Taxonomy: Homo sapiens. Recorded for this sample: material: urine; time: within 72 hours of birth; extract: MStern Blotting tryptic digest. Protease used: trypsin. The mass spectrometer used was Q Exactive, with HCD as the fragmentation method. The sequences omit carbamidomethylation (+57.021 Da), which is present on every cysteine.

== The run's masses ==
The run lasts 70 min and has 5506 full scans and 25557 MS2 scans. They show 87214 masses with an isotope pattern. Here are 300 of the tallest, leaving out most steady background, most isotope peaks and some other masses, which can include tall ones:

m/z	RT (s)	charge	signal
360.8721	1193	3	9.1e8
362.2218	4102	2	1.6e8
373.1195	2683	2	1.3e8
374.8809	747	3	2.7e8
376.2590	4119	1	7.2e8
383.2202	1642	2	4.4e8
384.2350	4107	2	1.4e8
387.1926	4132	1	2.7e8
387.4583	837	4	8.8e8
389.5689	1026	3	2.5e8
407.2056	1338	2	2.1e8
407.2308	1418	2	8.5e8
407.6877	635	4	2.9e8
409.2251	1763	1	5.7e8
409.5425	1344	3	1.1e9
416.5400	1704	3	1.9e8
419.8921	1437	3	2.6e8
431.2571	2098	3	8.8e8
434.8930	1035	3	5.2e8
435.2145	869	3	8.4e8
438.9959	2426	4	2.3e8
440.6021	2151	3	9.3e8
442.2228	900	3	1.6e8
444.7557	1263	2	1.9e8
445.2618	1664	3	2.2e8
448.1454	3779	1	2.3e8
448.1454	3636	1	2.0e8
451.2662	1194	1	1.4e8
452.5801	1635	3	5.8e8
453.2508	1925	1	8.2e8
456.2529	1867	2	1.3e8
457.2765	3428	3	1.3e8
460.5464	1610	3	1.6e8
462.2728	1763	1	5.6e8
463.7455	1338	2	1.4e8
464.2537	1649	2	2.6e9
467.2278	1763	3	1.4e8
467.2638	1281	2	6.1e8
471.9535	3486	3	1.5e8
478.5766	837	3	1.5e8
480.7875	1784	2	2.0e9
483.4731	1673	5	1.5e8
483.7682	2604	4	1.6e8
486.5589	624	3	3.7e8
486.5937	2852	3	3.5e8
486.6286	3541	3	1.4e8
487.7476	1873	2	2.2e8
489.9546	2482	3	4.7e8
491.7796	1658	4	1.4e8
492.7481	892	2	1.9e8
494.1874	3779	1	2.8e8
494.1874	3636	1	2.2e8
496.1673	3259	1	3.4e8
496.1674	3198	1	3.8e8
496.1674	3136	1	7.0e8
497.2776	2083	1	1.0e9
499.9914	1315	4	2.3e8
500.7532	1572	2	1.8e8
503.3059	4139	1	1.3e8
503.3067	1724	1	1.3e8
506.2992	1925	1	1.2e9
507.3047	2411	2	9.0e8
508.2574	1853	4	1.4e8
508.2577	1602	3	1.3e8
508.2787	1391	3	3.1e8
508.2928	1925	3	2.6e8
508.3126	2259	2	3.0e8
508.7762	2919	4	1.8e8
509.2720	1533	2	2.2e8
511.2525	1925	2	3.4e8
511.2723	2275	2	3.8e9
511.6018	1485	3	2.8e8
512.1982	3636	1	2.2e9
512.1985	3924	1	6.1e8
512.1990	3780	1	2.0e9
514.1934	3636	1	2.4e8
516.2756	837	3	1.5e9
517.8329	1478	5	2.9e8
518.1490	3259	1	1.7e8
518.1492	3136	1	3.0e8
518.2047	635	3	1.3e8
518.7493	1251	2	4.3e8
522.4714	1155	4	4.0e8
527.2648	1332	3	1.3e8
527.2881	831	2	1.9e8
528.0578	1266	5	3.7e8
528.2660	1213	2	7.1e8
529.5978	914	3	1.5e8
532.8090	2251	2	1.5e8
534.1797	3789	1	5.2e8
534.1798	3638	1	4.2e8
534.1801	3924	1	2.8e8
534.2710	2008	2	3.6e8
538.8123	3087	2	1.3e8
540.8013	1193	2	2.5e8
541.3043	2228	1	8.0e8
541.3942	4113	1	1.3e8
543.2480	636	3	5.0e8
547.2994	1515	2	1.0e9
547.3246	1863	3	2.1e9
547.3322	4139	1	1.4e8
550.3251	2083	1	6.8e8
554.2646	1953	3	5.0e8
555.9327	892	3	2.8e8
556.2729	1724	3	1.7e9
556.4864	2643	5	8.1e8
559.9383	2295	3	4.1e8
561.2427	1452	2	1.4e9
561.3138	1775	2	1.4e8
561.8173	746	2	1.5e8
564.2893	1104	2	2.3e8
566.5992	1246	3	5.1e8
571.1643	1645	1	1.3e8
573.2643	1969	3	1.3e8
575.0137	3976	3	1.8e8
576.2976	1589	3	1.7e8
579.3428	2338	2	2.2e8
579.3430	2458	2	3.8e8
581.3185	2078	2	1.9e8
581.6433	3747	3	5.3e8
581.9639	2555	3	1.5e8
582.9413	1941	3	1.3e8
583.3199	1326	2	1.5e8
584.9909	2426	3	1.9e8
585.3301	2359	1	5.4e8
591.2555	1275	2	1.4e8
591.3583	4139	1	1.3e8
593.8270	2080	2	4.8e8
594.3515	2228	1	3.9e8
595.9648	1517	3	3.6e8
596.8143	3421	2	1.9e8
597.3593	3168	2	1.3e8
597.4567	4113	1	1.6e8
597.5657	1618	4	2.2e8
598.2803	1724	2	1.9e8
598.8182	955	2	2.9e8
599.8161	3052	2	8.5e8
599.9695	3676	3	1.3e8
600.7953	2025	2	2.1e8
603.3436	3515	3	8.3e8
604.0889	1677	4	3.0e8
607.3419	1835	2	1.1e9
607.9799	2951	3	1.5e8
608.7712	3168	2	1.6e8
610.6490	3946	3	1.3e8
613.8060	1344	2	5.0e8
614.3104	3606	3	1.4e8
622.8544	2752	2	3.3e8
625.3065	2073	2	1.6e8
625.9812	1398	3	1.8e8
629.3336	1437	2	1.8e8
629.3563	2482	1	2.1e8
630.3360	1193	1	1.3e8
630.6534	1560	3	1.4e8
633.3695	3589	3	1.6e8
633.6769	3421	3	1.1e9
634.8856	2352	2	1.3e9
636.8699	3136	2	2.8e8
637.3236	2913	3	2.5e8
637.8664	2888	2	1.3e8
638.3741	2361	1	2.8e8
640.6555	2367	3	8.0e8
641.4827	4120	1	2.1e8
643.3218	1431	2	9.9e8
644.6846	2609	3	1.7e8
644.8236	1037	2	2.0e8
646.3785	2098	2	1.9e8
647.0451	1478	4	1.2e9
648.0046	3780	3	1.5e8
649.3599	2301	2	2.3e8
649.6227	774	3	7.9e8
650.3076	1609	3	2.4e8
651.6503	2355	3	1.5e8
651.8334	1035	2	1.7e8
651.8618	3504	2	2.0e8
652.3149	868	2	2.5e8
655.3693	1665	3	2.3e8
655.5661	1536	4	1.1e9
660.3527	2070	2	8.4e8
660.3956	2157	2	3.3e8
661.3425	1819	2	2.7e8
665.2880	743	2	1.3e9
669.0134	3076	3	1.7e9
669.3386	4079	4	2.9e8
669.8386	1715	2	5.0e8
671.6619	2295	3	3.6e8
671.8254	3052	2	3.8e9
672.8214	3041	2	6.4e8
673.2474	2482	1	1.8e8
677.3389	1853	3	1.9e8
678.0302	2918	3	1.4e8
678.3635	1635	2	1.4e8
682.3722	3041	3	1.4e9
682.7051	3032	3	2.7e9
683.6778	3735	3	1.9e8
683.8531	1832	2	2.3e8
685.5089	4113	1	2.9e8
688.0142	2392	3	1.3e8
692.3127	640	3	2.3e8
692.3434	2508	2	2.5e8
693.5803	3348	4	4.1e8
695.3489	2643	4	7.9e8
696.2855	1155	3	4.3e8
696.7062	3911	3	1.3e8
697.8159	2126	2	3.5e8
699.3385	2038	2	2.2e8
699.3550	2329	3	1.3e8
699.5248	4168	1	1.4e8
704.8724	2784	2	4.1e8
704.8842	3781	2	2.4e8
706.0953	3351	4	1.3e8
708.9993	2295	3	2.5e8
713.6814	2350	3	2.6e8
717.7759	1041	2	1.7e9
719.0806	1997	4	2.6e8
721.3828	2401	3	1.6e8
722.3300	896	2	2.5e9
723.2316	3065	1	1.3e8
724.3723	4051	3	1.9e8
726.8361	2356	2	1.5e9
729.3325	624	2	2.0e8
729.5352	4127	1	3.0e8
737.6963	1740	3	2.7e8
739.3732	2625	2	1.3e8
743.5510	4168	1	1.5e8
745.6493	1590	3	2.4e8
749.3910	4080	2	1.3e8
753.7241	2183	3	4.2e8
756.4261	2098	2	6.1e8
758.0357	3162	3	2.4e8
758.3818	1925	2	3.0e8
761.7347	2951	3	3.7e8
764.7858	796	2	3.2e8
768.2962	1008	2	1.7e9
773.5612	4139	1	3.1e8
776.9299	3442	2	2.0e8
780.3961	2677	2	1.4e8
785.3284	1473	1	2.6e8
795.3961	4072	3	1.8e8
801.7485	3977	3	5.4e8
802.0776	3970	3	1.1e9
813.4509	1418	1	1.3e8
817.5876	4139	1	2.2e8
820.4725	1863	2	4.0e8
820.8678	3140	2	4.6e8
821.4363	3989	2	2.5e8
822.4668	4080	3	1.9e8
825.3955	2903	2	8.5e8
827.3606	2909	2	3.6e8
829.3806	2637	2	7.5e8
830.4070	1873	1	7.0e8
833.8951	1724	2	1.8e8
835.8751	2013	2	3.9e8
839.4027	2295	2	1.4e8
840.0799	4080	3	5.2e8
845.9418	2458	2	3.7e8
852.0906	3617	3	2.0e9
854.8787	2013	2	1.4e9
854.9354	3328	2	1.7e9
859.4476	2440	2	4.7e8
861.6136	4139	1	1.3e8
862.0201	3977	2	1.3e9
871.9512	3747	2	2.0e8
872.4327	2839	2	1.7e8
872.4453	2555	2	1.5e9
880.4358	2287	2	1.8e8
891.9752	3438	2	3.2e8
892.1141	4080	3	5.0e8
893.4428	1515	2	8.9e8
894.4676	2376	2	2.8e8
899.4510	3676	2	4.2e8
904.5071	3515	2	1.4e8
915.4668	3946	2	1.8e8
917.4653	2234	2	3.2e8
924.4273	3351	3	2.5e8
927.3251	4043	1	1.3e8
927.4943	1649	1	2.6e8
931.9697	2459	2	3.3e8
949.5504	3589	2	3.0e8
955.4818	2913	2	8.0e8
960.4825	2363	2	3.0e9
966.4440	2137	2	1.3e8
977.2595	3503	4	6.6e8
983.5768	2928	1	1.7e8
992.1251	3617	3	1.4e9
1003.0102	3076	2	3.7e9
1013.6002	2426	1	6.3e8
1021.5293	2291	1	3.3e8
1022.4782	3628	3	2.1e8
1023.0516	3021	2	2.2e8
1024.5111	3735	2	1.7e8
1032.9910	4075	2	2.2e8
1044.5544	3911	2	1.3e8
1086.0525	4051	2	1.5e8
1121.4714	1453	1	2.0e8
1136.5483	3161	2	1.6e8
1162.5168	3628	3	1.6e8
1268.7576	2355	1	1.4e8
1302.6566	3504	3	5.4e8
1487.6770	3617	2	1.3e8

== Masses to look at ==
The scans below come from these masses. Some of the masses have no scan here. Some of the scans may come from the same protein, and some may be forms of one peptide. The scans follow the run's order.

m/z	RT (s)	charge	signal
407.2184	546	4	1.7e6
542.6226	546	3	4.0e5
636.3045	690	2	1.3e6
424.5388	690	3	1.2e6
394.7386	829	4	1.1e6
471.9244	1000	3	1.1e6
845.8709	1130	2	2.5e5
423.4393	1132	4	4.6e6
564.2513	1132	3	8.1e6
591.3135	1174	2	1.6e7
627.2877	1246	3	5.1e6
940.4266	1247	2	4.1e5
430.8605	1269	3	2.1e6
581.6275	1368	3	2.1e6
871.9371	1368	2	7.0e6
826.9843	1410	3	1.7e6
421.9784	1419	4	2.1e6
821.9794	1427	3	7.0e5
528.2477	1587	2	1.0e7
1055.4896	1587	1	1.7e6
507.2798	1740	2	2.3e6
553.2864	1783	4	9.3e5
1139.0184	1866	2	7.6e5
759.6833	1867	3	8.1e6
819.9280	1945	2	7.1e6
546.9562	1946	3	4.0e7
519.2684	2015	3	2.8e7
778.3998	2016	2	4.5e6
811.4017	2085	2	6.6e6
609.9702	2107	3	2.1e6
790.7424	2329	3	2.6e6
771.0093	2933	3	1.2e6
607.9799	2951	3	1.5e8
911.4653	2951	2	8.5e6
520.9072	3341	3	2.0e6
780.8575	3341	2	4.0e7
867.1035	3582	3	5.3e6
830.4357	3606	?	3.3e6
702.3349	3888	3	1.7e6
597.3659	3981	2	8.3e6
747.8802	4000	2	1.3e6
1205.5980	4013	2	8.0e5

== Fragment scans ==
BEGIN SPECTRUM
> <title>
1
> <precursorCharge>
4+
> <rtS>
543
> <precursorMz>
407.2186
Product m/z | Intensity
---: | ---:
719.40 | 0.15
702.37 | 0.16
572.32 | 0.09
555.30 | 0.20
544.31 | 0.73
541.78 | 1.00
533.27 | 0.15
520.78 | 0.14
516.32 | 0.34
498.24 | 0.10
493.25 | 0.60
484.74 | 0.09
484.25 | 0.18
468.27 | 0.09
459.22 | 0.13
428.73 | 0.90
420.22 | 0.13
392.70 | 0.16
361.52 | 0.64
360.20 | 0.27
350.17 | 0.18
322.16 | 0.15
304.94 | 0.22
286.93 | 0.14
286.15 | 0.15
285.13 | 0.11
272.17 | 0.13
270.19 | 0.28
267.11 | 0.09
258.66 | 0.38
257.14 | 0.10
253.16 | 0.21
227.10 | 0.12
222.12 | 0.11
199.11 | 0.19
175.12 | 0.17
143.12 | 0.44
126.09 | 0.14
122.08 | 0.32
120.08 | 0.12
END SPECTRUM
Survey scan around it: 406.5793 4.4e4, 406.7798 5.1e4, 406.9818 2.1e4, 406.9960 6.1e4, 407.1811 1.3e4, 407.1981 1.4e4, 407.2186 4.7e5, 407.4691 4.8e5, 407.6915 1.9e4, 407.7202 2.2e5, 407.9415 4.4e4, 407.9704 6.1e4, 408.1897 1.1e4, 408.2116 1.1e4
Peak labels:
175.12,y_1
272.17,y_2
572.32,y_5
360.20,y_6^2
428.73,y_7^2
286.15,y_7^3
493.25,y_8^2
541.78,y_9^2
361.52,y_9^3
270.19,b_2
544.31,b_4
468.27,y_4-NH3
555.30,y_5-NH3
702.37,y_6-NH3
420.22,y_7-NH3^2
484.25,y_8-H2O^2
484.74,y_8-NH3^2
253.16,b_2-NH3
516.32,a_4
199.11,int. PE-CO
227.10,int. PE
257.14,int. HF-CO
267.11,int. EH
285.13,int. HF
120.08,imm(F)
Interpretation: IRHHPEHFSGRPR [99%]
Protein: Fibronectin (FN1, P02751)

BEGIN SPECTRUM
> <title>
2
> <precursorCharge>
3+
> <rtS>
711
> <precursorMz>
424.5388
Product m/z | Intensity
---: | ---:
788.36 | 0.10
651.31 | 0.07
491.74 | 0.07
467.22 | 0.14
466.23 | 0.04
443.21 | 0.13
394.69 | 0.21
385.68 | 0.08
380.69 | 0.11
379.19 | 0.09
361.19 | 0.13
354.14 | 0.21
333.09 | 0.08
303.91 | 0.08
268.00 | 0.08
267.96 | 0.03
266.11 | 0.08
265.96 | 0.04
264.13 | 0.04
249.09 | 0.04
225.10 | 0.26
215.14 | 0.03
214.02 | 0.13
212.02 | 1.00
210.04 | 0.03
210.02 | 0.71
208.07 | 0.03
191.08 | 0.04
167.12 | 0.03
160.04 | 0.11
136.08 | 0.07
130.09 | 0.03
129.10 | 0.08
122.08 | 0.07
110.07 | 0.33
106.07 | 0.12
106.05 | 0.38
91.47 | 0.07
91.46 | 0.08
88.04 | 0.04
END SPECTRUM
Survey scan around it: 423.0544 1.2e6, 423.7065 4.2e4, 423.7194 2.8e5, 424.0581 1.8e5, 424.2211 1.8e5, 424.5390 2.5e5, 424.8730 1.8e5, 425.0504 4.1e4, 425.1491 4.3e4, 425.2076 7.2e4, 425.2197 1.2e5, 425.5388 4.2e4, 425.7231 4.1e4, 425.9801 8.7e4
Peak labels:
106.05,y_1
225.10,b_2
354.14,b_3
467.22,b_4
651.31,b_6
788.36,b_7
394.69,b_7^2
443.21,b_8^2
491.74,b_9^2
88.04,y_1-H2O
466.23,y_5-H2O
385.68,b_7-H2O^2
379.19,int. PPPS
110.07,imm(H)
Interpretation: SHELPSHPPPSS [99%]
Protein: Alpha-hemoglobin-stabilizing protein (AHSP, Q9NZD4)

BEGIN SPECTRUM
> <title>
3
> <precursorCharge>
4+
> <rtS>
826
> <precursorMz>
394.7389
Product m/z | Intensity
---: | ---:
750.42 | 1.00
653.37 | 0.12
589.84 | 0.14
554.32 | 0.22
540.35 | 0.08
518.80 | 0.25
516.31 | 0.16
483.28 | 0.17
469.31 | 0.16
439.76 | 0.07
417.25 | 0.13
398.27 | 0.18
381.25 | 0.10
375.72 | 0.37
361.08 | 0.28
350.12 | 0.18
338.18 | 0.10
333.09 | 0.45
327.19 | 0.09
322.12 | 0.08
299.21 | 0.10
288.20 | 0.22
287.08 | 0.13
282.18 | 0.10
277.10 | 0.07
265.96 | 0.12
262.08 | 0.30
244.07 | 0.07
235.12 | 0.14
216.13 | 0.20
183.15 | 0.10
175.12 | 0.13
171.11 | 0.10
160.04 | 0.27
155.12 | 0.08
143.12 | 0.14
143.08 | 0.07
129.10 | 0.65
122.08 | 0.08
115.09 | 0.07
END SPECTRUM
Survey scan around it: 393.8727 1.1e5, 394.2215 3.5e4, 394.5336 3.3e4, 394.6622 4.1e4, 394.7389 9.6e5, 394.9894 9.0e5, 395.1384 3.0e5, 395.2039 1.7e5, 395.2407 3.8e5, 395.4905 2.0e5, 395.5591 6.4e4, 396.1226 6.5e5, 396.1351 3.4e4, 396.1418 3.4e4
Peak labels:
175.12,y_1
288.20,y_2
417.25,y_3
516.31,y_4
653.37,y_5
327.19,y_5^2
750.42,y_6
375.72,y_6^2
439.76,y_7^2
483.28,y_8^2
518.80,y_9^2
554.32,y_10^2
589.84,y_11^2
299.21,b_3
398.27,b_4
469.31,b_5
540.35,b_6
282.18,b_3-NH3
381.25,b_4-NH3
115.09,int. AA-CO
143.08,int. AA
143.12,int. VA-CO
171.11,int. VA
216.13,int. SK
235.12,int. PH
Interpretation: KVAVAAASKPHVEIR [99%]
Protein: Cellular retinoic acid-binding protein 1 (CRABP1, P29762)

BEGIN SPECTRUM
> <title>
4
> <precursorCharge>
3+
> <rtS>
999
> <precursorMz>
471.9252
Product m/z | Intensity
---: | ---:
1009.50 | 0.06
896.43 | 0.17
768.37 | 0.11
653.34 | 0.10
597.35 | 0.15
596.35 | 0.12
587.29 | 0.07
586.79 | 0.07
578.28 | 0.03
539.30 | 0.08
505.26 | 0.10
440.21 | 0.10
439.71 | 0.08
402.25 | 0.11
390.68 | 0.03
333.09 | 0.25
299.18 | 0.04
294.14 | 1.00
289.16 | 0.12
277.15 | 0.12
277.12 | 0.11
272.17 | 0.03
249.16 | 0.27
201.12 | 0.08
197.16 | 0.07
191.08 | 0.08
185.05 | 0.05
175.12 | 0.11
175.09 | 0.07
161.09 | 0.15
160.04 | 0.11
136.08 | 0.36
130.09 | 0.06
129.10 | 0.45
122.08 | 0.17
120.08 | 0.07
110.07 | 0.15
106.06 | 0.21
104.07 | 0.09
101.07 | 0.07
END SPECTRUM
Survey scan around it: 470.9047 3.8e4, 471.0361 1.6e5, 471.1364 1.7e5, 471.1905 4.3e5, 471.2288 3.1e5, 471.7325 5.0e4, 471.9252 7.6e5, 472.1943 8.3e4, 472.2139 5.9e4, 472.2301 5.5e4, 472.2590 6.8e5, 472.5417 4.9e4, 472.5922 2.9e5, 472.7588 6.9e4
Peak labels:
175.12,y_1
289.16,y_2
402.25,y_3
539.30,y_4
653.34,y_5
768.37,y_6
896.43,y_7
1009.50,y_8
505.26,y_8^2
586.79,y_9^2
439.71,y_7-H2O^2
440.21,y_7-NH3^2
578.28,y_9-NH3^2
101.07,imm(Q)
110.07,imm(H)
136.08,imm(Y)
587.29,y_9^2+i
Interpretation: KLYLQDNHINR [99%]
Protein: Leucine-rich repeat transmembrane protein FLRT3 (FLRT3, Q9NZU0)

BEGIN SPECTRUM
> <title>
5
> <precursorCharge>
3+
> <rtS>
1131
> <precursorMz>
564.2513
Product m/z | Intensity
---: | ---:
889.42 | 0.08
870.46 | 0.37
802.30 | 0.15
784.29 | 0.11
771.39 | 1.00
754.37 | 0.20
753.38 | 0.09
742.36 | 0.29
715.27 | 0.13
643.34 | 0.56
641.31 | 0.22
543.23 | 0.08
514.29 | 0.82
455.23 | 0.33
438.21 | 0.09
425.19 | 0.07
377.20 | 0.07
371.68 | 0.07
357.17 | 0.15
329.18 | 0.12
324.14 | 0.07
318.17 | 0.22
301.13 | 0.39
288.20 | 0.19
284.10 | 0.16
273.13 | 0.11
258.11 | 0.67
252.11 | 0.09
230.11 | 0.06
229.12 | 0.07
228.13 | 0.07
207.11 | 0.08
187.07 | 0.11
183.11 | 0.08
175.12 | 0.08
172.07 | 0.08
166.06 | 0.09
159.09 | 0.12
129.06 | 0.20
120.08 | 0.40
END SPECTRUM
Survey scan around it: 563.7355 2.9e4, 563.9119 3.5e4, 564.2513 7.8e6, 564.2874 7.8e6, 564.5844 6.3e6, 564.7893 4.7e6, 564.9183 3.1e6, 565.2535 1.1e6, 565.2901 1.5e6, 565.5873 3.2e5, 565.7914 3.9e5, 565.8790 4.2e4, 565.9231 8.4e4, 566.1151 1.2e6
Peak labels:
318.17,y_3
455.23,y_4
641.31,y_5
742.36,y_6
371.68,y_6^2
889.42,y_7
301.13,b_2
543.23,b_5
715.27,b_7
802.30,b_8
438.21,y_4-NH3
784.29,b_8-H2O
273.13,a_2
425.19,int. TWH
120.08,imm(F)
159.09,imm(W)
Interpretation: YHGNAGDSFTWHNGK [99%]
Protein: Angiopoietin-related protein 2 (ANGPTL2, Q9UKU9)
Looks chimeric with: AGEVQEPELR, charge 2, m/z 564.29; its peaks: b_2 129.06, y_1 175.12, b_3 258.11, y_2 288.20, b_4 357.17, y_4 514.29, y_5 643.34, y_6 771.39, y_7 870.46

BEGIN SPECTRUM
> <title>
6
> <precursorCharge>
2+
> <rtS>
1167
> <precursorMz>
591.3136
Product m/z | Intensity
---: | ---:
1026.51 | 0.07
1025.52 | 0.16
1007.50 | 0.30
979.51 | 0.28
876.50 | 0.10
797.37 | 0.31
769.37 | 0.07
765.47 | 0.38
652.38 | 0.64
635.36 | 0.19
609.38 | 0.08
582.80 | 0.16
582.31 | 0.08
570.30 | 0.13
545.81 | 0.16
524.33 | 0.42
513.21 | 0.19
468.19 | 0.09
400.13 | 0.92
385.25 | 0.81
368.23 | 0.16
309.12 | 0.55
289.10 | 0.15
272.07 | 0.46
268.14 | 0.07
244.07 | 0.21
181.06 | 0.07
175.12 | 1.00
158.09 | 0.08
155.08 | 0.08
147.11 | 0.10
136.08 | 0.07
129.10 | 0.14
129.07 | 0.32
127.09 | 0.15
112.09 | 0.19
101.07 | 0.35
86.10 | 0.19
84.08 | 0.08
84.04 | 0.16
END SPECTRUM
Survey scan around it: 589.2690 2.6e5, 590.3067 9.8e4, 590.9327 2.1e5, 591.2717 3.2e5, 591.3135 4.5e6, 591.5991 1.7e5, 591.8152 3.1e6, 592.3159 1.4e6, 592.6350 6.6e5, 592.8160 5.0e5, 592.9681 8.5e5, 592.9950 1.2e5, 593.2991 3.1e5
Peak labels:
175.12,y_1
385.25,y_3
272.07,b_2
400.13,b_3
513.21,b_4
797.37,b_6
1007.50,b_8
158.09,y_1-NH3
368.23,y_3-NH3
524.33,y_4-NH3
652.38,y_5-NH3
765.47,y_6-NH3
84.04,a_1
244.07,a_2
769.37,a_6
979.51,a_8
582.31,p-H2O^2
582.80,p-NH3^2
289.10,int. CQ
86.10,imm(L/I)
101.07,imm(Q)
112.09,imm(R-NH3)
Interpretation: (-17.03)-QCQLQRPLR [99%]
Protein: Endosialin (CD248, Q9HCU0)

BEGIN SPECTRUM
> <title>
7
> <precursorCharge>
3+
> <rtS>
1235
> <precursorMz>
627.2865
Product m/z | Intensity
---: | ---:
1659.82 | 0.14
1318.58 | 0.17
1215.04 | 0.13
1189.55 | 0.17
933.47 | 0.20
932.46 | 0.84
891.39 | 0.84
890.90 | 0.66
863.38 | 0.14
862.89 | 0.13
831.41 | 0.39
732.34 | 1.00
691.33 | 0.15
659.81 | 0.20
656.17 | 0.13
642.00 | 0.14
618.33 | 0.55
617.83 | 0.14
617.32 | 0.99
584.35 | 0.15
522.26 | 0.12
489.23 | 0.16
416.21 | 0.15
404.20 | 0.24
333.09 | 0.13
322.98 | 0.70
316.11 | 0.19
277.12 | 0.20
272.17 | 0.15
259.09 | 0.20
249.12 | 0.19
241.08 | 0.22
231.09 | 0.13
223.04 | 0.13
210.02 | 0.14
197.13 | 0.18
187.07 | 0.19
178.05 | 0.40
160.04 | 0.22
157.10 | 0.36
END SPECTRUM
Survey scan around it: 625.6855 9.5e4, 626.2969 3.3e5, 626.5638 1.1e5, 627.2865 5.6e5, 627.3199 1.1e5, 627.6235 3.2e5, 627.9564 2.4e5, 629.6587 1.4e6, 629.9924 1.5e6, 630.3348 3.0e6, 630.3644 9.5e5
Peak labels:
404.20,y_3
617.32,y_5
732.34,y_6
831.41,y_7
416.21,y_7^2
932.46,y_8
1189.55,y_10
1318.58,y_11
659.81,y_11^2
890.90,y_15^2
157.10,b_2
522.26,y_9-NH3^2
187.07,int. GE
241.08,int. EE-H2O
249.12,int. EF-CO
259.09,int. EE
277.12,int. EF
316.11,int. GEE
891.39,y_15^2+i
Interpretation: VGEEFEEQTVDGRPCK [99%]
Protein: Cellular retinoic acid-binding protein 2 (CRABP2, P29373)

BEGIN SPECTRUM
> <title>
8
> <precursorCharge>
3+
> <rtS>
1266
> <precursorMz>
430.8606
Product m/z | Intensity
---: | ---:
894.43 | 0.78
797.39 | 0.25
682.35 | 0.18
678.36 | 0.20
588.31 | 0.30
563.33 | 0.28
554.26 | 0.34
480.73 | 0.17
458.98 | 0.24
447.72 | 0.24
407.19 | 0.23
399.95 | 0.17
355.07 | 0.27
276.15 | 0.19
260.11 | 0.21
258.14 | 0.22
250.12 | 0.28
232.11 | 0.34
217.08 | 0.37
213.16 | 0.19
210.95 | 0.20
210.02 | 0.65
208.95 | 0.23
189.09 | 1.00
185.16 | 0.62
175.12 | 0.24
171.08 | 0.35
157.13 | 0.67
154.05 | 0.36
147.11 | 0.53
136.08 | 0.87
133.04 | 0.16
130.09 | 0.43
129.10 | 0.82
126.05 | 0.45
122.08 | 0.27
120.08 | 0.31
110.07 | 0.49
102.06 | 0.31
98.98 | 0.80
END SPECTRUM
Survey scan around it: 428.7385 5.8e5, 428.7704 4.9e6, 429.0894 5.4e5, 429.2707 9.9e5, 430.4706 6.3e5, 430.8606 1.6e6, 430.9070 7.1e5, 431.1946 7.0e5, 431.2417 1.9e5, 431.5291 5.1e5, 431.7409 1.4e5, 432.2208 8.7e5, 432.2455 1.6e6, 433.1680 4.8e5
Peak labels:
147.11,y_1
276.15,y_2
407.19,y_3
554.26,y_4
682.35,y_5
797.39,y_6
480.73,y_7^2
217.08,b_2
129.10,y_1-H2O
130.09,y_1-NH3
258.14,y_2-H2O
189.09,a_2
102.06,imm(E)
120.08,imm(F)
136.08,imm(Y)
Interpretation: SENYDKFMEK [99%]
Protein: Fatty acid-binding protein, intestinal (FABP2, P12104)

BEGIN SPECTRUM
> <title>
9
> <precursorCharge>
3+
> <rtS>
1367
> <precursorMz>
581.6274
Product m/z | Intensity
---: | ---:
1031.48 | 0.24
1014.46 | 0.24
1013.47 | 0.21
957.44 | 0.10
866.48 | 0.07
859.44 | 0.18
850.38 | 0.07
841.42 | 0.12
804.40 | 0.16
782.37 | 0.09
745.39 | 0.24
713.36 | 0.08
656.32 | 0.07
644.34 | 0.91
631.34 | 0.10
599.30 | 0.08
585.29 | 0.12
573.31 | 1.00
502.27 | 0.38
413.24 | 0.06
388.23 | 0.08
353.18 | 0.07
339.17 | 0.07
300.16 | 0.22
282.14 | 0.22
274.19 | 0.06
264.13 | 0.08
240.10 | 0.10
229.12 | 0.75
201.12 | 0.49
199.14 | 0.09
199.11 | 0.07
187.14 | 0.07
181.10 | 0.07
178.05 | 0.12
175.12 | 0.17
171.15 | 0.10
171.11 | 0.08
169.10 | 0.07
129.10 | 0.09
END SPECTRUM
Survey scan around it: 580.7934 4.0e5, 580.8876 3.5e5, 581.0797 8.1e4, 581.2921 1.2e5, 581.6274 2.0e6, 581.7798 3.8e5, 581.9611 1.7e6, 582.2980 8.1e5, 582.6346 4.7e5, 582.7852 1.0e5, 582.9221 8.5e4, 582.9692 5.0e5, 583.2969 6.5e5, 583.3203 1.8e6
Peak labels:
175.12,y_1
274.19,y_2
388.23,y_3
502.27,y_4
573.31,y_5
644.34,y_6
745.39,y_7
859.44,y_8
1031.48,y_10
229.12,b_2
300.16,b_3
599.30,b_6
841.42,y_8-H2O
957.44,y_9-NH3
1013.47,y_10-H2O
1014.46,y_10-NH3
713.36,y_14-H2O^2
282.14,b_3-H2O
201.12,a_2
169.10,int. AP
171.11,int. LG
181.10,int. PT-H2O
199.11,int. PT
585.29,int. PTTLGD
Interpretation: VEAPTTLGDNTAANNVR [99%]
Protein: Vitelline membrane outer layer protein 1 homolog (VMO1, Q7Z5L0)

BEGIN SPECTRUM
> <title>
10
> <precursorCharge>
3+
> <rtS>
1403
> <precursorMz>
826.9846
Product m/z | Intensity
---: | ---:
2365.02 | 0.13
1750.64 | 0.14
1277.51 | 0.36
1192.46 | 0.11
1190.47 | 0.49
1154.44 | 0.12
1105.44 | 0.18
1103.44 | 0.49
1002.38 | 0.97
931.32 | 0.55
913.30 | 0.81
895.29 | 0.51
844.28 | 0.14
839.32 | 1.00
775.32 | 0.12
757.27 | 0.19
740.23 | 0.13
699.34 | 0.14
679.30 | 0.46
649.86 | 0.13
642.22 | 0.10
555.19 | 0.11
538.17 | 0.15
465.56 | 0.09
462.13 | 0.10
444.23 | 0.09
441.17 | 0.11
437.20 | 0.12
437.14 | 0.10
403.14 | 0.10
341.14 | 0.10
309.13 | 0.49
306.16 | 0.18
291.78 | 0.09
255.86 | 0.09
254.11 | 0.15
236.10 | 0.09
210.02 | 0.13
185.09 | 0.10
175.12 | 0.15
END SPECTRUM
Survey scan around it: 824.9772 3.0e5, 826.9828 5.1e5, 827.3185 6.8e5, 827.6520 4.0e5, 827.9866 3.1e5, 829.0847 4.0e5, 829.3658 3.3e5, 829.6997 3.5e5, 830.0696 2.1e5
Peak labels:
175.12,y_1
306.16,y_2
437.20,y_3
679.30,y_5
839.32,y_6
1002.38,y_7
1103.44,y_8
1190.47,y_9
1277.51,y_10
1154.44,y_20^2
309.13,b_2
555.19,b_4
642.22,b_5
844.28,b_7
931.32,b_8
538.17,b_4-NH3
740.23,b_6-NH3
913.30,b_8-H2O
185.09,int. SP
Interpretation: (+43.01)-QHMDSDSSPSSSSTYCNQMMR [90%]
Protein: Ribonuclease pancreatic (RNASE1, P07998)

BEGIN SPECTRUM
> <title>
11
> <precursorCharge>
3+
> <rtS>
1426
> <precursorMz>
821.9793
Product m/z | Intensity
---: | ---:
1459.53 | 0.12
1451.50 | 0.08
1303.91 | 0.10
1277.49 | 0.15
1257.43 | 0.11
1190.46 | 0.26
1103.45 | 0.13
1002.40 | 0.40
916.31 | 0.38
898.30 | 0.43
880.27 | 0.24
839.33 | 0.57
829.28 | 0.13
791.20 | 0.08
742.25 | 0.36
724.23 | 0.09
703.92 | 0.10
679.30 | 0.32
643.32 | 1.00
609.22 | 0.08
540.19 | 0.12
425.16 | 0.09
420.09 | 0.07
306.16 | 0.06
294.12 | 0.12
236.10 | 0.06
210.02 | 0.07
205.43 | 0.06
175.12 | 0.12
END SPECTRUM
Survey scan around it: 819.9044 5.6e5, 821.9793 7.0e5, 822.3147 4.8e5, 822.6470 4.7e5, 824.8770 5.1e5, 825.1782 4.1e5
Compared with scan 10, the neutral mass is about 15.02 Da lighter. Recurring here: scan 10's y_1, y_2, y_5, y_6, y_7, y_8, y_9 and y_10. Shifted by that mass: scan 10's b_2 to 294.12, b_4 to 540.19, b_7 to 829.28, b_8 to 916.31.
Peak labels:
175.12,y_1
306.16,y_2
679.30,y_5
839.33,y_6
1002.40,y_7
1103.45,y_8
1190.46,y_9
1277.49,y_10
294.12,b_2
425.16,b_3
540.19,b_4
742.25,b_6
829.28,b_7
916.31,b_8
609.22,b_5-H2O
724.23,b_6-H2O
898.30,b_8-H2O
1257.43,b_12-NH3
Interpretation: (+27.99)-QHMDSDSSPSSSSTYCNQMMR [90%]
Protein: Ribonuclease pancreatic (RNASE1, P07998)

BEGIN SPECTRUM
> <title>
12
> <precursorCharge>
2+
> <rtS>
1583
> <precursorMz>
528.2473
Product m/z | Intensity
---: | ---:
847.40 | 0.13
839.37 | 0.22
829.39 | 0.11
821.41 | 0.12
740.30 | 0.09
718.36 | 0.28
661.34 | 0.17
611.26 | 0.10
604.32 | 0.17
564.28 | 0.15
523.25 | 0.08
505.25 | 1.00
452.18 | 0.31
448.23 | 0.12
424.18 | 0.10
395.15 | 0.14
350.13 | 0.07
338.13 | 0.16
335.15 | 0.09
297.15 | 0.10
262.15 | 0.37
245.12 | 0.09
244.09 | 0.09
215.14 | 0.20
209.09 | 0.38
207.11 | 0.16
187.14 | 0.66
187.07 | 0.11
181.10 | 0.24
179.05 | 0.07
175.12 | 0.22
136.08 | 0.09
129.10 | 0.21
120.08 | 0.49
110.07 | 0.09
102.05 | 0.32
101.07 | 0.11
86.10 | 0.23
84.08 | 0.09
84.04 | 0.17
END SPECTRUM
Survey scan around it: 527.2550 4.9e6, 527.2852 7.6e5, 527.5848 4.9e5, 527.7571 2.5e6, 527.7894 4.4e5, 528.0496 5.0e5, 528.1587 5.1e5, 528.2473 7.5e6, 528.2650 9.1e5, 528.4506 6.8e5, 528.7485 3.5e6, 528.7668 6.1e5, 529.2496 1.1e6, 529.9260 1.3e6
Peak labels:
175.12,y_1
262.15,y_2
448.23,y_3
505.25,y_4
604.32,y_5
661.34,y_6
718.36,y_7
847.40,y_8
209.09,b_2
338.13,b_3
395.15,b_4
452.18,b_5
245.12,y_2-NH3
829.39,y_8-H2O
84.04,a_1
181.10,a_2
424.18,a_5
187.07,int. EG
244.09,int. EGG
101.07,imm(Q)
102.05,imm(E)
Interpretation: (-17.03)-QPEGGVGWSR [99%]
Protein: Endosialin (CD248, Q9HCU0)

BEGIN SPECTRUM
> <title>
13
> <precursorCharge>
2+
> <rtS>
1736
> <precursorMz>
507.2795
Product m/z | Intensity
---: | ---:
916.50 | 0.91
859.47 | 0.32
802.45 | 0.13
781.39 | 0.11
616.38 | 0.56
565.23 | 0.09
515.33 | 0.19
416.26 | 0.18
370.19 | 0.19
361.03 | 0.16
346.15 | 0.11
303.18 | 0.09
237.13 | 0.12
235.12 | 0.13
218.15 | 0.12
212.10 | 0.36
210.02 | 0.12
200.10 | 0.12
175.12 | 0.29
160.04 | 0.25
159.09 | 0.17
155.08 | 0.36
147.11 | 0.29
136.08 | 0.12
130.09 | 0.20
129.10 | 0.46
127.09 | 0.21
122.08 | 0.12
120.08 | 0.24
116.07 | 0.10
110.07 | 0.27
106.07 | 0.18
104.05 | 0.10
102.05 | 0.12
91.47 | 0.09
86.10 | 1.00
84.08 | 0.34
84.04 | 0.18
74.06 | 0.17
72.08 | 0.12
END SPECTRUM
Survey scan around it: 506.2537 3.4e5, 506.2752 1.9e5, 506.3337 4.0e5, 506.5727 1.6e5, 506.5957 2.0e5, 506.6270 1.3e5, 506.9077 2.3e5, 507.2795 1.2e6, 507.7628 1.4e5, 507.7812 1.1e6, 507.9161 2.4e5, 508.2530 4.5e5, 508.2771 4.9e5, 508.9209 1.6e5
Peak labels:
175.12,y_1
303.18,y_2
416.26,y_3
515.33,y_4
616.38,y_5
802.45,y_6
859.47,y_7
916.50,y_8
155.08,b_2
212.10,b_3
127.09,a_2
72.08,imm(V)
74.06,imm(T)
84.04,imm(Q-NH3)
86.10,imm(L/I)
159.09,imm(W)
Interpretation: PGGWTVIQR [99%]
Protein: Angiopoietin-related protein 2 (ANGPTL2, Q9UKU9)

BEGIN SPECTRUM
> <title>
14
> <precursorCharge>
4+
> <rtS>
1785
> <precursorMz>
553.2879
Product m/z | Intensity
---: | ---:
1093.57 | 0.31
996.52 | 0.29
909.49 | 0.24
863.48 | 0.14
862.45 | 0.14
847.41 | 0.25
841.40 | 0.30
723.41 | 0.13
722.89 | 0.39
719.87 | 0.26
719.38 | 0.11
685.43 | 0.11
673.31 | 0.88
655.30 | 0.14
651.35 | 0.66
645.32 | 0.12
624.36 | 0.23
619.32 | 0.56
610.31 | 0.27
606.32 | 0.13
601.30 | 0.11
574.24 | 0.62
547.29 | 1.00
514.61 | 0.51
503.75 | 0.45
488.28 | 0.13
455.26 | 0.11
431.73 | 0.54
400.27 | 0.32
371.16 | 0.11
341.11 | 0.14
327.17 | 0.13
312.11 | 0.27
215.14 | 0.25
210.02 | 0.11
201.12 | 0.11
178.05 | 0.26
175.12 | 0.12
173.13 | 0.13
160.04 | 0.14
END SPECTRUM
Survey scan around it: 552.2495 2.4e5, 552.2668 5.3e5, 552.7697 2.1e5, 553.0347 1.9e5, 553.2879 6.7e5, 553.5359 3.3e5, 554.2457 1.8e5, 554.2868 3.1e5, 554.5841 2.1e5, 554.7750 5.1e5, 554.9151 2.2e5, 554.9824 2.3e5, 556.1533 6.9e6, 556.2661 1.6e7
Peak labels:
175.12,y_1
862.45,y_10
431.73,y_10^2
651.35,y_15^2
909.49,b_9
1093.57,b_11
547.29,b_11^2
Interpretation: SRSPSPSPLPSPASGPGPGAPGPR [60%]
Protein: SH3 and multiple ankyrin repeat domains protein 3 (SHANK3, Q9BYB0), if the peptide is right

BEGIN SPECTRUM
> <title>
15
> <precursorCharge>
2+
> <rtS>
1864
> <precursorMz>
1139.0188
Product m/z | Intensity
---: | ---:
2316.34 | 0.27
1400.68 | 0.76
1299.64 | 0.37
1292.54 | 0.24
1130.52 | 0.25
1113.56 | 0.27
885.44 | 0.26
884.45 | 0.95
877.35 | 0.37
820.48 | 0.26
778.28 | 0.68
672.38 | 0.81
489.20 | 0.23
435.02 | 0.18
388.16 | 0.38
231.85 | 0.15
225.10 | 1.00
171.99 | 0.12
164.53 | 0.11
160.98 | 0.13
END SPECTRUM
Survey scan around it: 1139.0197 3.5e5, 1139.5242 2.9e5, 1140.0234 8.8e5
Peak labels:
672.38,y_6
884.45,y_8
1113.56,y_10
1299.64,y_11
1400.68,y_12
225.10,b_2
388.16,b_3
489.20,b_4
778.28,b_6
877.35,b_7
1292.54,b_10
1130.52,p-NH3^2
Interpretation: SHYTCEVTWQTPDGNQVVR [99%]
Protein: V-set and immunoglobulin domain-containing protein 4 (VSIG4, Q9Y279)

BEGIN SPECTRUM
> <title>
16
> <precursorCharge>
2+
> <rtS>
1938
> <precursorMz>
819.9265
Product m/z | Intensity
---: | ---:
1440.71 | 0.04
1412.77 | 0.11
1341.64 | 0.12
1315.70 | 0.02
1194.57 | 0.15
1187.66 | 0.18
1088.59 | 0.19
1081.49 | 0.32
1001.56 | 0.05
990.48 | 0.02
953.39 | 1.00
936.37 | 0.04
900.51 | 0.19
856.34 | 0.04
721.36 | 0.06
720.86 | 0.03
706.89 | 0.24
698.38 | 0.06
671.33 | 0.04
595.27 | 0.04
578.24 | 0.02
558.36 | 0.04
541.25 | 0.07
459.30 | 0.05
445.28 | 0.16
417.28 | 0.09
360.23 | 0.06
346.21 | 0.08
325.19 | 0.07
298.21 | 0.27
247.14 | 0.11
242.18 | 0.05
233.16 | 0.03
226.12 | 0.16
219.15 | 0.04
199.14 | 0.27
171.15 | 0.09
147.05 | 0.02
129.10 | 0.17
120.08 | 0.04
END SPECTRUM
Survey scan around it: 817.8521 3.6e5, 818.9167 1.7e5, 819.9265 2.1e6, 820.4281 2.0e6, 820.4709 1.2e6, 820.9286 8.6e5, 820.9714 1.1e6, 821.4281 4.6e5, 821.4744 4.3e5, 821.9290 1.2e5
Peak labels:
595.27,y_4
856.34,y_6
953.39,y_7
1081.49,y_8
541.25,y_8^2
1194.57,y_9
1341.64,y_10
671.33,y_10^2
1440.71,y_11
720.86,y_11^2
199.14,b_2
298.21,b_3
445.28,b_4
558.36,b_5
578.24,y_4-NH3
936.37,y_7-NH3
171.15,a_2
417.28,a_4
219.15,int. VF-CO
242.18,int. IK
247.14,int. VF
346.21,int. VVF
360.23,int. VFI
459.30,int. VVFI
120.08,imm(F)
Interpretation: VVVFIKPTCPYCR [99%]
Protein: Glutaredoxin-1 (GLRX, P35754)
Looks chimeric with: KVPQVSTPTLVEVSR, charge 2, m/z 820.47; its peaks: y_8 900.51, y_9 1001.56, y_10 1088.59, y_11 1187.66, y_13 1412.77

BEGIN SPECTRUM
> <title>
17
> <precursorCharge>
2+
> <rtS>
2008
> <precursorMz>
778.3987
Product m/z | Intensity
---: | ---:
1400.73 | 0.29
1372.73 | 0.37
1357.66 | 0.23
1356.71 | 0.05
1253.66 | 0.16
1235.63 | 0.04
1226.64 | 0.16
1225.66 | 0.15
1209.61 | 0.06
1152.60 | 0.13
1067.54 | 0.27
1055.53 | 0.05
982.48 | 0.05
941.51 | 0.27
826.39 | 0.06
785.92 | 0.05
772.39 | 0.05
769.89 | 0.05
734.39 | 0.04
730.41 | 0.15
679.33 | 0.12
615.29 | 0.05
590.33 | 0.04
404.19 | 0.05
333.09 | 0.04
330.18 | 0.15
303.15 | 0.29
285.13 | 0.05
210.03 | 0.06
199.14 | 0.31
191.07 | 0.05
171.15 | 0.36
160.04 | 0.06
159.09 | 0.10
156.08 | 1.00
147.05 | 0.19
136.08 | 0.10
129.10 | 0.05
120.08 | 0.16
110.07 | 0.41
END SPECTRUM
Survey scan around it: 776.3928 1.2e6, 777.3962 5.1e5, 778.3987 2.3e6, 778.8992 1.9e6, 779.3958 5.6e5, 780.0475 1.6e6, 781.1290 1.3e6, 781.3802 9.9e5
Peak labels:
156.08,y_1
303.15,y_2
404.19,y_3
615.29,y_5
826.39,y_7
982.48,y_8
1357.66,y_11
679.33,y_11^2
199.14,b_2
330.18,b_3
730.41,b_6
941.51,b_8
1152.60,b_10
1253.66,b_11
1400.73,b_12
285.13,y_2-H2O
1235.63,b_11-H2O
171.15,a_2
1225.66,a_11
1372.73,a_12
769.89,p-NH3^2
110.07,imm(H)
120.08,imm(F)
Interpretation: VVMMIRPNPNTFH [99%]
Protein: Angiopoietin-related protein 2 (ANGPTL2, Q9UKU9)

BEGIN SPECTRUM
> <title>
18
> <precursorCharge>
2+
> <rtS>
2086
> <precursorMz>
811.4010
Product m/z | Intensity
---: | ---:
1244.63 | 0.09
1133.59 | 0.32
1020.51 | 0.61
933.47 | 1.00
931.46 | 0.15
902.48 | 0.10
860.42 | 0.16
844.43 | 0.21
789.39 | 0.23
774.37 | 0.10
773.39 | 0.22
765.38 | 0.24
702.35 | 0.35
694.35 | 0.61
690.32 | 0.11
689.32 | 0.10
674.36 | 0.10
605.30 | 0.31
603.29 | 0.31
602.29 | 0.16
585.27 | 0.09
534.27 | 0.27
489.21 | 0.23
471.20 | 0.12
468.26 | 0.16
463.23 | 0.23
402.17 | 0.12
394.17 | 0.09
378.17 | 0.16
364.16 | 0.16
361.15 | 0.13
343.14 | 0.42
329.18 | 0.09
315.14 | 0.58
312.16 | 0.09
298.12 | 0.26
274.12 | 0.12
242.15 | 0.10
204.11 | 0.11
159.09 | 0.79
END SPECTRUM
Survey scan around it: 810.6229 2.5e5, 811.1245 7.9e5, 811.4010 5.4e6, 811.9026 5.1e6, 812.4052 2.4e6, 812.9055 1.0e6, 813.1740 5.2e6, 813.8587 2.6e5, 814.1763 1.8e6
Peak labels:
468.26,y_5
694.35,y_7
765.38,y_8
933.47,y_10
1020.51,y_11
1133.59,y_12
361.15,b_3
489.21,b_4
602.29,b_5
689.32,b_6
1244.63,y_13-NH3
343.14,b_3-H2O
471.20,b_4-H2O
585.27,b_5-NH3
242.15,int. QL
274.12,int. SW
315.14,int. WQ
329.18,int. QLS
364.16,int. PEH
402.17,int. SWQ
463.23,int. PEHV
534.27,int. PEHVA
603.29,int. PAAPEH
605.30,int. PEHVAA
159.09,imm(W)
Interpretation: SSWQLSPAAPEHVAAA [90%]
Protein: Prepronociceptin (PNOC, Q13519)

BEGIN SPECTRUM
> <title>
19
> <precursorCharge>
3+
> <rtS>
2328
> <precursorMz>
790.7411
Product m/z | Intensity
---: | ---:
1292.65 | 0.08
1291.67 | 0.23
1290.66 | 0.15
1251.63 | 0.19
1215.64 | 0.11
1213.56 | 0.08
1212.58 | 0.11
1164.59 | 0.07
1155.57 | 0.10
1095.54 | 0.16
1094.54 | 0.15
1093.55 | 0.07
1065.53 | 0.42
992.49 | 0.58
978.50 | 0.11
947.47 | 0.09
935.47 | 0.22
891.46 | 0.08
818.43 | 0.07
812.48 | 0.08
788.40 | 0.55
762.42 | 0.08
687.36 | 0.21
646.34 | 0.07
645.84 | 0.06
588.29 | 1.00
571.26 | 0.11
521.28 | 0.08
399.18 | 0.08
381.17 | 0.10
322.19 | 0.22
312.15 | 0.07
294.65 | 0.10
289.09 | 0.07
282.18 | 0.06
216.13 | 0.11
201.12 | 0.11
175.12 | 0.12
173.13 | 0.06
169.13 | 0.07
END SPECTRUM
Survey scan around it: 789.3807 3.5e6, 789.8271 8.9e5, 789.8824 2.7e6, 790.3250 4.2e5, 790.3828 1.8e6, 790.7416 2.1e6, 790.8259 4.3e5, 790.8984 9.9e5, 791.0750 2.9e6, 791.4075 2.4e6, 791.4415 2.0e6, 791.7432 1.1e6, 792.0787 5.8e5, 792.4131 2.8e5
Peak labels:
175.12,y_1
588.29,y_5
294.65,y_5^2
687.36,y_6
788.40,y_7
935.47,y_8
992.49,y_9
1212.58,y_11
201.12,b_2
812.48,b_8
1215.64,b_13
571.26,y_5-NH3
282.18,b_3-H2O
173.13,a_2
216.13,int. SK
Interpretation: LSVSKPTVTTGSGYGFTVPQGMR [90%]
Protein: V-set and immunoglobulin domain-containing protein 4 (VSIG4, Q9Y279)

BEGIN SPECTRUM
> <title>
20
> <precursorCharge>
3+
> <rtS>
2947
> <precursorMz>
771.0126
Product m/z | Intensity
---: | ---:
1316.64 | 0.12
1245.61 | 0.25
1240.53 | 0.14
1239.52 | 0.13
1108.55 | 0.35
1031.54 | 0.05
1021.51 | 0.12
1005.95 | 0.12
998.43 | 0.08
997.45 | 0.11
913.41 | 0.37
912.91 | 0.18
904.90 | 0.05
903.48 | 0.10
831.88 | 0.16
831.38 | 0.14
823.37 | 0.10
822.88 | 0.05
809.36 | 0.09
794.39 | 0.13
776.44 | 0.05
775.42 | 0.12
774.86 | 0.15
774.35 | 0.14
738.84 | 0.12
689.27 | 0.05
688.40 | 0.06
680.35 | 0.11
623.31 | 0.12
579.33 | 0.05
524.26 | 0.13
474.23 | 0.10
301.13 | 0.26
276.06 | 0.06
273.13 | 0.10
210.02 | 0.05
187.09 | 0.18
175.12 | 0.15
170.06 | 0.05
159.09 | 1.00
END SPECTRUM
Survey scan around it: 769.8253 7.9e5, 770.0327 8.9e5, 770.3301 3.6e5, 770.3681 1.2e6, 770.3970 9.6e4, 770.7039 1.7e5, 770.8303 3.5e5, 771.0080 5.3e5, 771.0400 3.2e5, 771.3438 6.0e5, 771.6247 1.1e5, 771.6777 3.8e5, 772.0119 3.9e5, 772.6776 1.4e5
Peak labels:
175.12,y_1
524.26,y_3
680.35,y_5
794.39,y_6
1021.51,y_8
1108.55,y_9
1245.61,y_10
623.31,y_10^2
1316.64,y_11
738.84,y_12^2
774.35,y_13^2
831.38,y_14^2
912.91,y_15^2
1005.95,y_16^2
301.13,b_3
822.88,y_14-NH3^2
997.45,y_16-NH3^2
273.13,a_3
159.09,imm(W)
774.86,y_13^2+i
831.88,y_14^2+i
913.41,y_15^2+i
Interpretation: GGWWYNACAHSNLNGVWYR [99%]
Protein: Angiopoietin-related protein 2 (ANGPTL2, Q9UKU9) (or a close relative)

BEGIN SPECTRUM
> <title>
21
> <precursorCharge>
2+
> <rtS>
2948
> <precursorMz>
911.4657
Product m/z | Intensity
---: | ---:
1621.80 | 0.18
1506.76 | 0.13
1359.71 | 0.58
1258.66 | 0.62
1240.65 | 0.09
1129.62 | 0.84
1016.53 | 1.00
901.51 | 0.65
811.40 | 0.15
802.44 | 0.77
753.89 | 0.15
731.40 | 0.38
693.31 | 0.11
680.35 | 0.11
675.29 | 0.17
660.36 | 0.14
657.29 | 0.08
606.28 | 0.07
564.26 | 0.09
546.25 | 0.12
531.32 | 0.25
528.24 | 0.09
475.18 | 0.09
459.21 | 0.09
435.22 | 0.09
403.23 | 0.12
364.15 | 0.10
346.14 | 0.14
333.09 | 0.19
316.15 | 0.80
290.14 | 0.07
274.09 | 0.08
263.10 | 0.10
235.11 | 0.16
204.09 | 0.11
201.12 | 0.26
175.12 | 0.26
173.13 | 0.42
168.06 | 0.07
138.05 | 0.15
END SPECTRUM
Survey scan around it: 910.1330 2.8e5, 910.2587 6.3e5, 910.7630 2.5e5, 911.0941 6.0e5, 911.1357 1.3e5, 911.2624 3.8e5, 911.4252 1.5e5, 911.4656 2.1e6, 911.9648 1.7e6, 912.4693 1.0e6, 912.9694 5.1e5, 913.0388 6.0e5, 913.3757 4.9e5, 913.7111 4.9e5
Peak labels:
175.12,y_1
290.14,y_2
403.23,y_3
531.32,y_4
660.36,y_5
731.40,y_6
802.44,y_7
901.51,y_8
1016.53,y_9
1129.62,y_10
1258.66,y_11
1359.71,y_12
680.35,y_12^2
753.89,y_13^2
1621.80,y_14
811.40,y_14^2
201.12,b_2
316.15,b_3
564.26,b_5
693.31,b_6
1240.65,y_11-H2O
546.25,b_5-H2O
675.29,b_6-H2O
173.13,a_2
235.11,int. DF-CO
263.10,int. DF
346.14,int. DFT-H2O
364.15,int. DFT
459.21,int. TELD
Interpretation: SLDFTELDVAAEKIDR [99%]
Protein: Angiotensinogen (AGT, P01019)

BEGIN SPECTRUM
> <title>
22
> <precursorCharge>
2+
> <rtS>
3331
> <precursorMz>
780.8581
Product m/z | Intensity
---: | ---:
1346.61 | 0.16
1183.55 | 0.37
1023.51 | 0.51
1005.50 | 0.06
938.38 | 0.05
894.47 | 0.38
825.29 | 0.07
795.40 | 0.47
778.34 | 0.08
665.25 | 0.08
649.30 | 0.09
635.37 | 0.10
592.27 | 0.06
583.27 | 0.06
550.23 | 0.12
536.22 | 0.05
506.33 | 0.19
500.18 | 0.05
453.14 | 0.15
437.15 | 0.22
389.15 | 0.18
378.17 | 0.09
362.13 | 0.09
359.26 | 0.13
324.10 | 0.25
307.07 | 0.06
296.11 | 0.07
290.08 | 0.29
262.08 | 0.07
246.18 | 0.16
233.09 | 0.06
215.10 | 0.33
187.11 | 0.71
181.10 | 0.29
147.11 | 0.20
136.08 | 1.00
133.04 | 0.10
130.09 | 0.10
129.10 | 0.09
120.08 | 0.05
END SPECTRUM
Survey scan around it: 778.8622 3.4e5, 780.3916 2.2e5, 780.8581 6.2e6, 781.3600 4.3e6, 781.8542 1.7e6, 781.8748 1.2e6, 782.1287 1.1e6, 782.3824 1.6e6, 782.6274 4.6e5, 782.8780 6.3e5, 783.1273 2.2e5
Peak labels:
592.27,y_4
1183.55,y_9
1346.61,y_10
215.10,b_2
378.17,b_3
583.27,y_9-H2O^2
187.11,a_2
120.08,imm(F)
133.04,imm(C(cam))
136.08,imm(Y)
Interpretation: DVYTLETFAWCR [75%]
Protein: Cilia- and flagella-associated protein 43 (CFAP43, Q8NDM7), if the peptide is right

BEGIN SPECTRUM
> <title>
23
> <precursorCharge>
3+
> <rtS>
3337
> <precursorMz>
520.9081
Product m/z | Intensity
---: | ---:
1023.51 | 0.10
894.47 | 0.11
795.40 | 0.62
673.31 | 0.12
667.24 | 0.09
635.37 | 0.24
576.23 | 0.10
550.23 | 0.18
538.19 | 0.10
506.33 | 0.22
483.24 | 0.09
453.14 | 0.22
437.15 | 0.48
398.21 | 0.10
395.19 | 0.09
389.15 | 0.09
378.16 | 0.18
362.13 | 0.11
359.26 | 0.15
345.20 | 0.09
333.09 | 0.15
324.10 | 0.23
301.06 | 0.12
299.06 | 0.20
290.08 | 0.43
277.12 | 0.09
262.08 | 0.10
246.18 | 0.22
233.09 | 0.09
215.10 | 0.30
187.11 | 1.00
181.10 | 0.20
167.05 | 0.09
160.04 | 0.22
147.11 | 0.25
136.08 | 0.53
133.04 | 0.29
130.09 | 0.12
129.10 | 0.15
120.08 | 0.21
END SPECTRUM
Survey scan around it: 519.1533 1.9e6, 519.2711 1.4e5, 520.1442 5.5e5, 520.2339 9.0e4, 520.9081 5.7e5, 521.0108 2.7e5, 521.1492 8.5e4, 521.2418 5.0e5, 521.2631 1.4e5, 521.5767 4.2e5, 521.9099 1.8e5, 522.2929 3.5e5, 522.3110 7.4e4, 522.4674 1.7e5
Peak labels:
147.11,y_1
246.18,y_2
359.26,y_3
506.33,y_4
635.37,y_5
795.40,y_6
398.21,y_6^2
894.47,y_7
1023.51,y_8
215.10,b_2
378.16,b_3
538.19,b_4
667.24,b_5
129.10,y_1-H2O
130.09,y_1-NH3
187.11,a_2
262.08,int. CE-CO
277.12,int. EF
290.08,int. CE
324.10,int. YC
389.15,int. CEV
437.15,int. CEF
453.14,int. YCE
550.23,int. CEFL
120.08,imm(F)
133.04,imm(C(cam))
136.08,imm(Y)
Interpretation: DVYCEVCEFLVK [99%]
Protein: Prosaposin (PSAP, P07602)

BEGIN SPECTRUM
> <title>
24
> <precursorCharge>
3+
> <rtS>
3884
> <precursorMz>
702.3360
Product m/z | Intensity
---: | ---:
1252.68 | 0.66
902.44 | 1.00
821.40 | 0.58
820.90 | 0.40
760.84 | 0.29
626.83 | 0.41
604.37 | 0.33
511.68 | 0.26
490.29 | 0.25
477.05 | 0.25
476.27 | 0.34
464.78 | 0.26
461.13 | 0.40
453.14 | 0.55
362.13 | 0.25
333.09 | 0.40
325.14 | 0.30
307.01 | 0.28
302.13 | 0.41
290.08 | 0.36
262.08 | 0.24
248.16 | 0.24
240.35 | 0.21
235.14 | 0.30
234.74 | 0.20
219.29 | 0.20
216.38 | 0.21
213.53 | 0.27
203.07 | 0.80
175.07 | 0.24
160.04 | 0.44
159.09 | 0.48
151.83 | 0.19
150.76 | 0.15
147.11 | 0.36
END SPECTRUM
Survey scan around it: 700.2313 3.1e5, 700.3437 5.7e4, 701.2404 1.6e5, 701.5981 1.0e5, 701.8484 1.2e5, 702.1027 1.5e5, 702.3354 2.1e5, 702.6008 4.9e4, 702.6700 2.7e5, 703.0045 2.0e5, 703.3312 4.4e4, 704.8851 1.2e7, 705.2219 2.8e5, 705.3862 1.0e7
Peak labels:
147.11,y_1
248.16,y_2
476.27,y_4
604.37,y_5
1252.68,y_10
626.83,y_10^2
820.90,y_13^2
902.44,y_14^2
203.07,b_2
302.13,b_3
175.07,a_2
262.08,int. CE-CO
290.08,int. CE
453.14,int. YCE
821.40,y_13^2+i
Interpretation: SDVYCEVCEFLVKEVTK [99%]
Protein: Prosaposin (PSAP, P07602)

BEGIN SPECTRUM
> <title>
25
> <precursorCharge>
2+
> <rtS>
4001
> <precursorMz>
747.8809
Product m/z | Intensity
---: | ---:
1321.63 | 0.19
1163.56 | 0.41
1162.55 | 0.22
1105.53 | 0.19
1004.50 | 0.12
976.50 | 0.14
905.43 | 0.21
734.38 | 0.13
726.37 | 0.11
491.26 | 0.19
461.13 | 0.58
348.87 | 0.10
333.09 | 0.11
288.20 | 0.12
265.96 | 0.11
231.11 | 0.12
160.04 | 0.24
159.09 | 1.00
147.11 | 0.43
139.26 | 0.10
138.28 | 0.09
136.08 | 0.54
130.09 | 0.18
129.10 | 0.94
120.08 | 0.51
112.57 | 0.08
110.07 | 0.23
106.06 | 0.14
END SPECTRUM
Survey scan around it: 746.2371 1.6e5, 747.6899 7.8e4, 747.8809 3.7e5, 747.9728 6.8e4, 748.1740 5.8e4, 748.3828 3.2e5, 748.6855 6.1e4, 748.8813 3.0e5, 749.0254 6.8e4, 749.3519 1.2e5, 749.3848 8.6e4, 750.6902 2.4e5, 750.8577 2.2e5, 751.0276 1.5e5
Peak labels:
147.11,y_1
491.26,y_4
905.43,b_7
1004.50,b_8
1105.53,b_9
1162.55,b_10
130.09,y_1-NH3
1321.63,y_11-NH3
129.10,a_1
976.50,a_8
120.08,imm(F)
159.09,imm(W)
Interpretation: (+43.01)-IDRFMQAVTGWK [25%]
Protein: Angiotensinogen (AGT, P01019), if the peptide is right

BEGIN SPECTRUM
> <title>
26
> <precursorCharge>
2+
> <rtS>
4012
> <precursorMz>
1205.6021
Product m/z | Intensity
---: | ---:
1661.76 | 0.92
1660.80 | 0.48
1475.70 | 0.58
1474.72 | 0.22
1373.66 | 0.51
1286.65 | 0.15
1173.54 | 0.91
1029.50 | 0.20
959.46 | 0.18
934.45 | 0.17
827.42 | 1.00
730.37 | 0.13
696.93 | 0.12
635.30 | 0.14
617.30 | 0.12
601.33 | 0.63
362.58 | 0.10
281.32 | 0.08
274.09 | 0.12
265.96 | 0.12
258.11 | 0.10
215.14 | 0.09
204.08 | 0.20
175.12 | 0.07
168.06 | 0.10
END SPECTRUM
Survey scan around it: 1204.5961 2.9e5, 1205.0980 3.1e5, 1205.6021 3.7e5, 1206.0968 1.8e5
Peak labels:
175.12,y_1
601.33,y_5
730.37,y_6
827.42,y_7
1029.50,y_9
1173.54,y_11
1286.65,y_12
1373.66,y_13
1474.72,y_14
1660.80,y_15
215.14,b_2
635.30,b_5
617.30,b_5-H2O
1661.76,b_15-NH3
258.11,int. QE
Interpretation: LTYQEIWTSLGSAMPEPESLR selected as M+2 [99%]
Protein: EF-hand calcium-binding domain-containing protein 14 (EFCAB14, O75071)

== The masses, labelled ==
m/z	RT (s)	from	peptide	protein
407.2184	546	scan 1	IRHHPEHFSGRPR	FN1
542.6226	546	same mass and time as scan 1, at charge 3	IRHHPEHFSGRPR	FN1
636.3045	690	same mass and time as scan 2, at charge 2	SHELPSHPPPSS	AHSP
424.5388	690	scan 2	SHELPSHPPPSS	AHSP
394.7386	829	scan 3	KVAVAAASKPHVEIR	CRABP1
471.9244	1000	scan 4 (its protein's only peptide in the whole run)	KLYLQDNHINR	FLRT3 (rests on one peptide)
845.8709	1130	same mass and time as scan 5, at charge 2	YHGNAGDSFTWHNGK	ANGPTL2
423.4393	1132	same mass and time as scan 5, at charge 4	YHGNAGDSFTWHNGK	ANGPTL2
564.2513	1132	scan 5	YHGNAGDSFTWHNGK	ANGPTL2
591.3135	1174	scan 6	(-17.03)-QCQLQRPLR	CD248
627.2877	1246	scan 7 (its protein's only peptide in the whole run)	VGEEFEEQTVDGRPCK	CRABP2 (rests on one peptide)
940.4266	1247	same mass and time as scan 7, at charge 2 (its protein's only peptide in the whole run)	VGEEFEEQTVDGRPCK	CRABP2 (rests on one peptide)
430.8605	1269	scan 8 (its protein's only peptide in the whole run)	SENYDKFMEK	FABP2 (rests on one peptide)
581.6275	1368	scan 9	VEAPTTLGDNTAANNVR	VMO1
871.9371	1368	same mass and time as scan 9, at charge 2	VEAPTTLGDNTAANNVR	VMO1
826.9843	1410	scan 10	(+43.01)-QHMDSDSSPSSSSTYCNQMMR	RNASE1
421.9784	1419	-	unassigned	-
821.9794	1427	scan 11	(+27.99)-QHMDSDSSPSSSSTYCNQMMR	RNASE1
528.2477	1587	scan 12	(-17.03)-QPEGGVGWSR	CD248
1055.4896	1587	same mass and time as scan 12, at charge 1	(-17.03)-QPEGGVGWSR	CD248
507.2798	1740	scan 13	PGGWTVIQR	ANGPTL2
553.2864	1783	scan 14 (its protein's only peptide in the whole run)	SRSPSPSPLPSPASGPGPGAPGPR (uncertain)	SHANK3, if the peptide is right (rests on one peptide)
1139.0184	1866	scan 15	SHYTCEVTWQTPDGNQVVR	VSIG4
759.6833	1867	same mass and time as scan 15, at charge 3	SHYTCEVTWQTPDGNQVVR	VSIG4
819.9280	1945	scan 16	VVVFIKPTCPYCR	GLRX
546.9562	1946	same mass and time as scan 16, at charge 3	VVVFIKPTCPYCR	GLRX
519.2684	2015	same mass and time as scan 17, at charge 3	VVMMIRPNPNTFH	ANGPTL2
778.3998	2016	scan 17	VVMMIRPNPNTFH	ANGPTL2
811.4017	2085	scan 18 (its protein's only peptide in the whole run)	SSWQLSPAAPEHVAAA	PNOC (rests on one peptide)
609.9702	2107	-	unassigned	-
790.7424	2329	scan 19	LSVSKPTVTTGSGYGFTVPQGMR	VSIG4
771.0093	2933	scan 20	GGWWYNACAHSNLNGVWYR	ANGPTL2 (or a close relative)
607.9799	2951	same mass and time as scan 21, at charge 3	SLDFTELDVAAEKIDR	AGT
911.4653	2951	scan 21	SLDFTELDVAAEKIDR	AGT
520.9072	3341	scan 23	DVYCEVCEFLVK	PSAP
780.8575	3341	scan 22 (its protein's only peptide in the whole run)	DVYTLETFAWCR (uncertain)	CFAP43, if the peptide is right (rests on one peptide)
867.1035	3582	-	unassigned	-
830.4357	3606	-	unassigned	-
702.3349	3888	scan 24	SDVYCEVCEFLVKEVTK	PSAP
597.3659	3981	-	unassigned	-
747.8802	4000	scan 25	(+43.01)-IDRFMQAVTGWK (only a guess)	AGT, if the peptide is right
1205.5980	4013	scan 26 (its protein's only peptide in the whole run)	LTYQEIWTSLGSAMPEPESLR selected as M+2	EFCAB14 (rests on one peptide)

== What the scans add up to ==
- Scans 5, 13, 17 and 20: 4 peptides of Angiopoietin-related protein 2 (ANGPTL2, Q9UKU9). These scans cover residues 313-321, 400-414, 436-454 and 481-493 of its 493 residues. 1 of the peptides could also come from a close relative.
- Scans 6 and 12: 2 peptides of Endosialin (CD248, Q9HCU0). These scans cover residues 93-101 and 216-225 of its 757 residues.
- Scans 15 and 19: 2 peptides of V-set and immunoglobulin domain-containing protein 4 (VSIG4, Q9Y279). These scans cover residues 109-127 and 138-160 of its 399 residues.
- Scans 23 and 24: 2 peptides of Prosaposin (PSAP, P07602). These scans cover residues 311-327 of its 524 residues.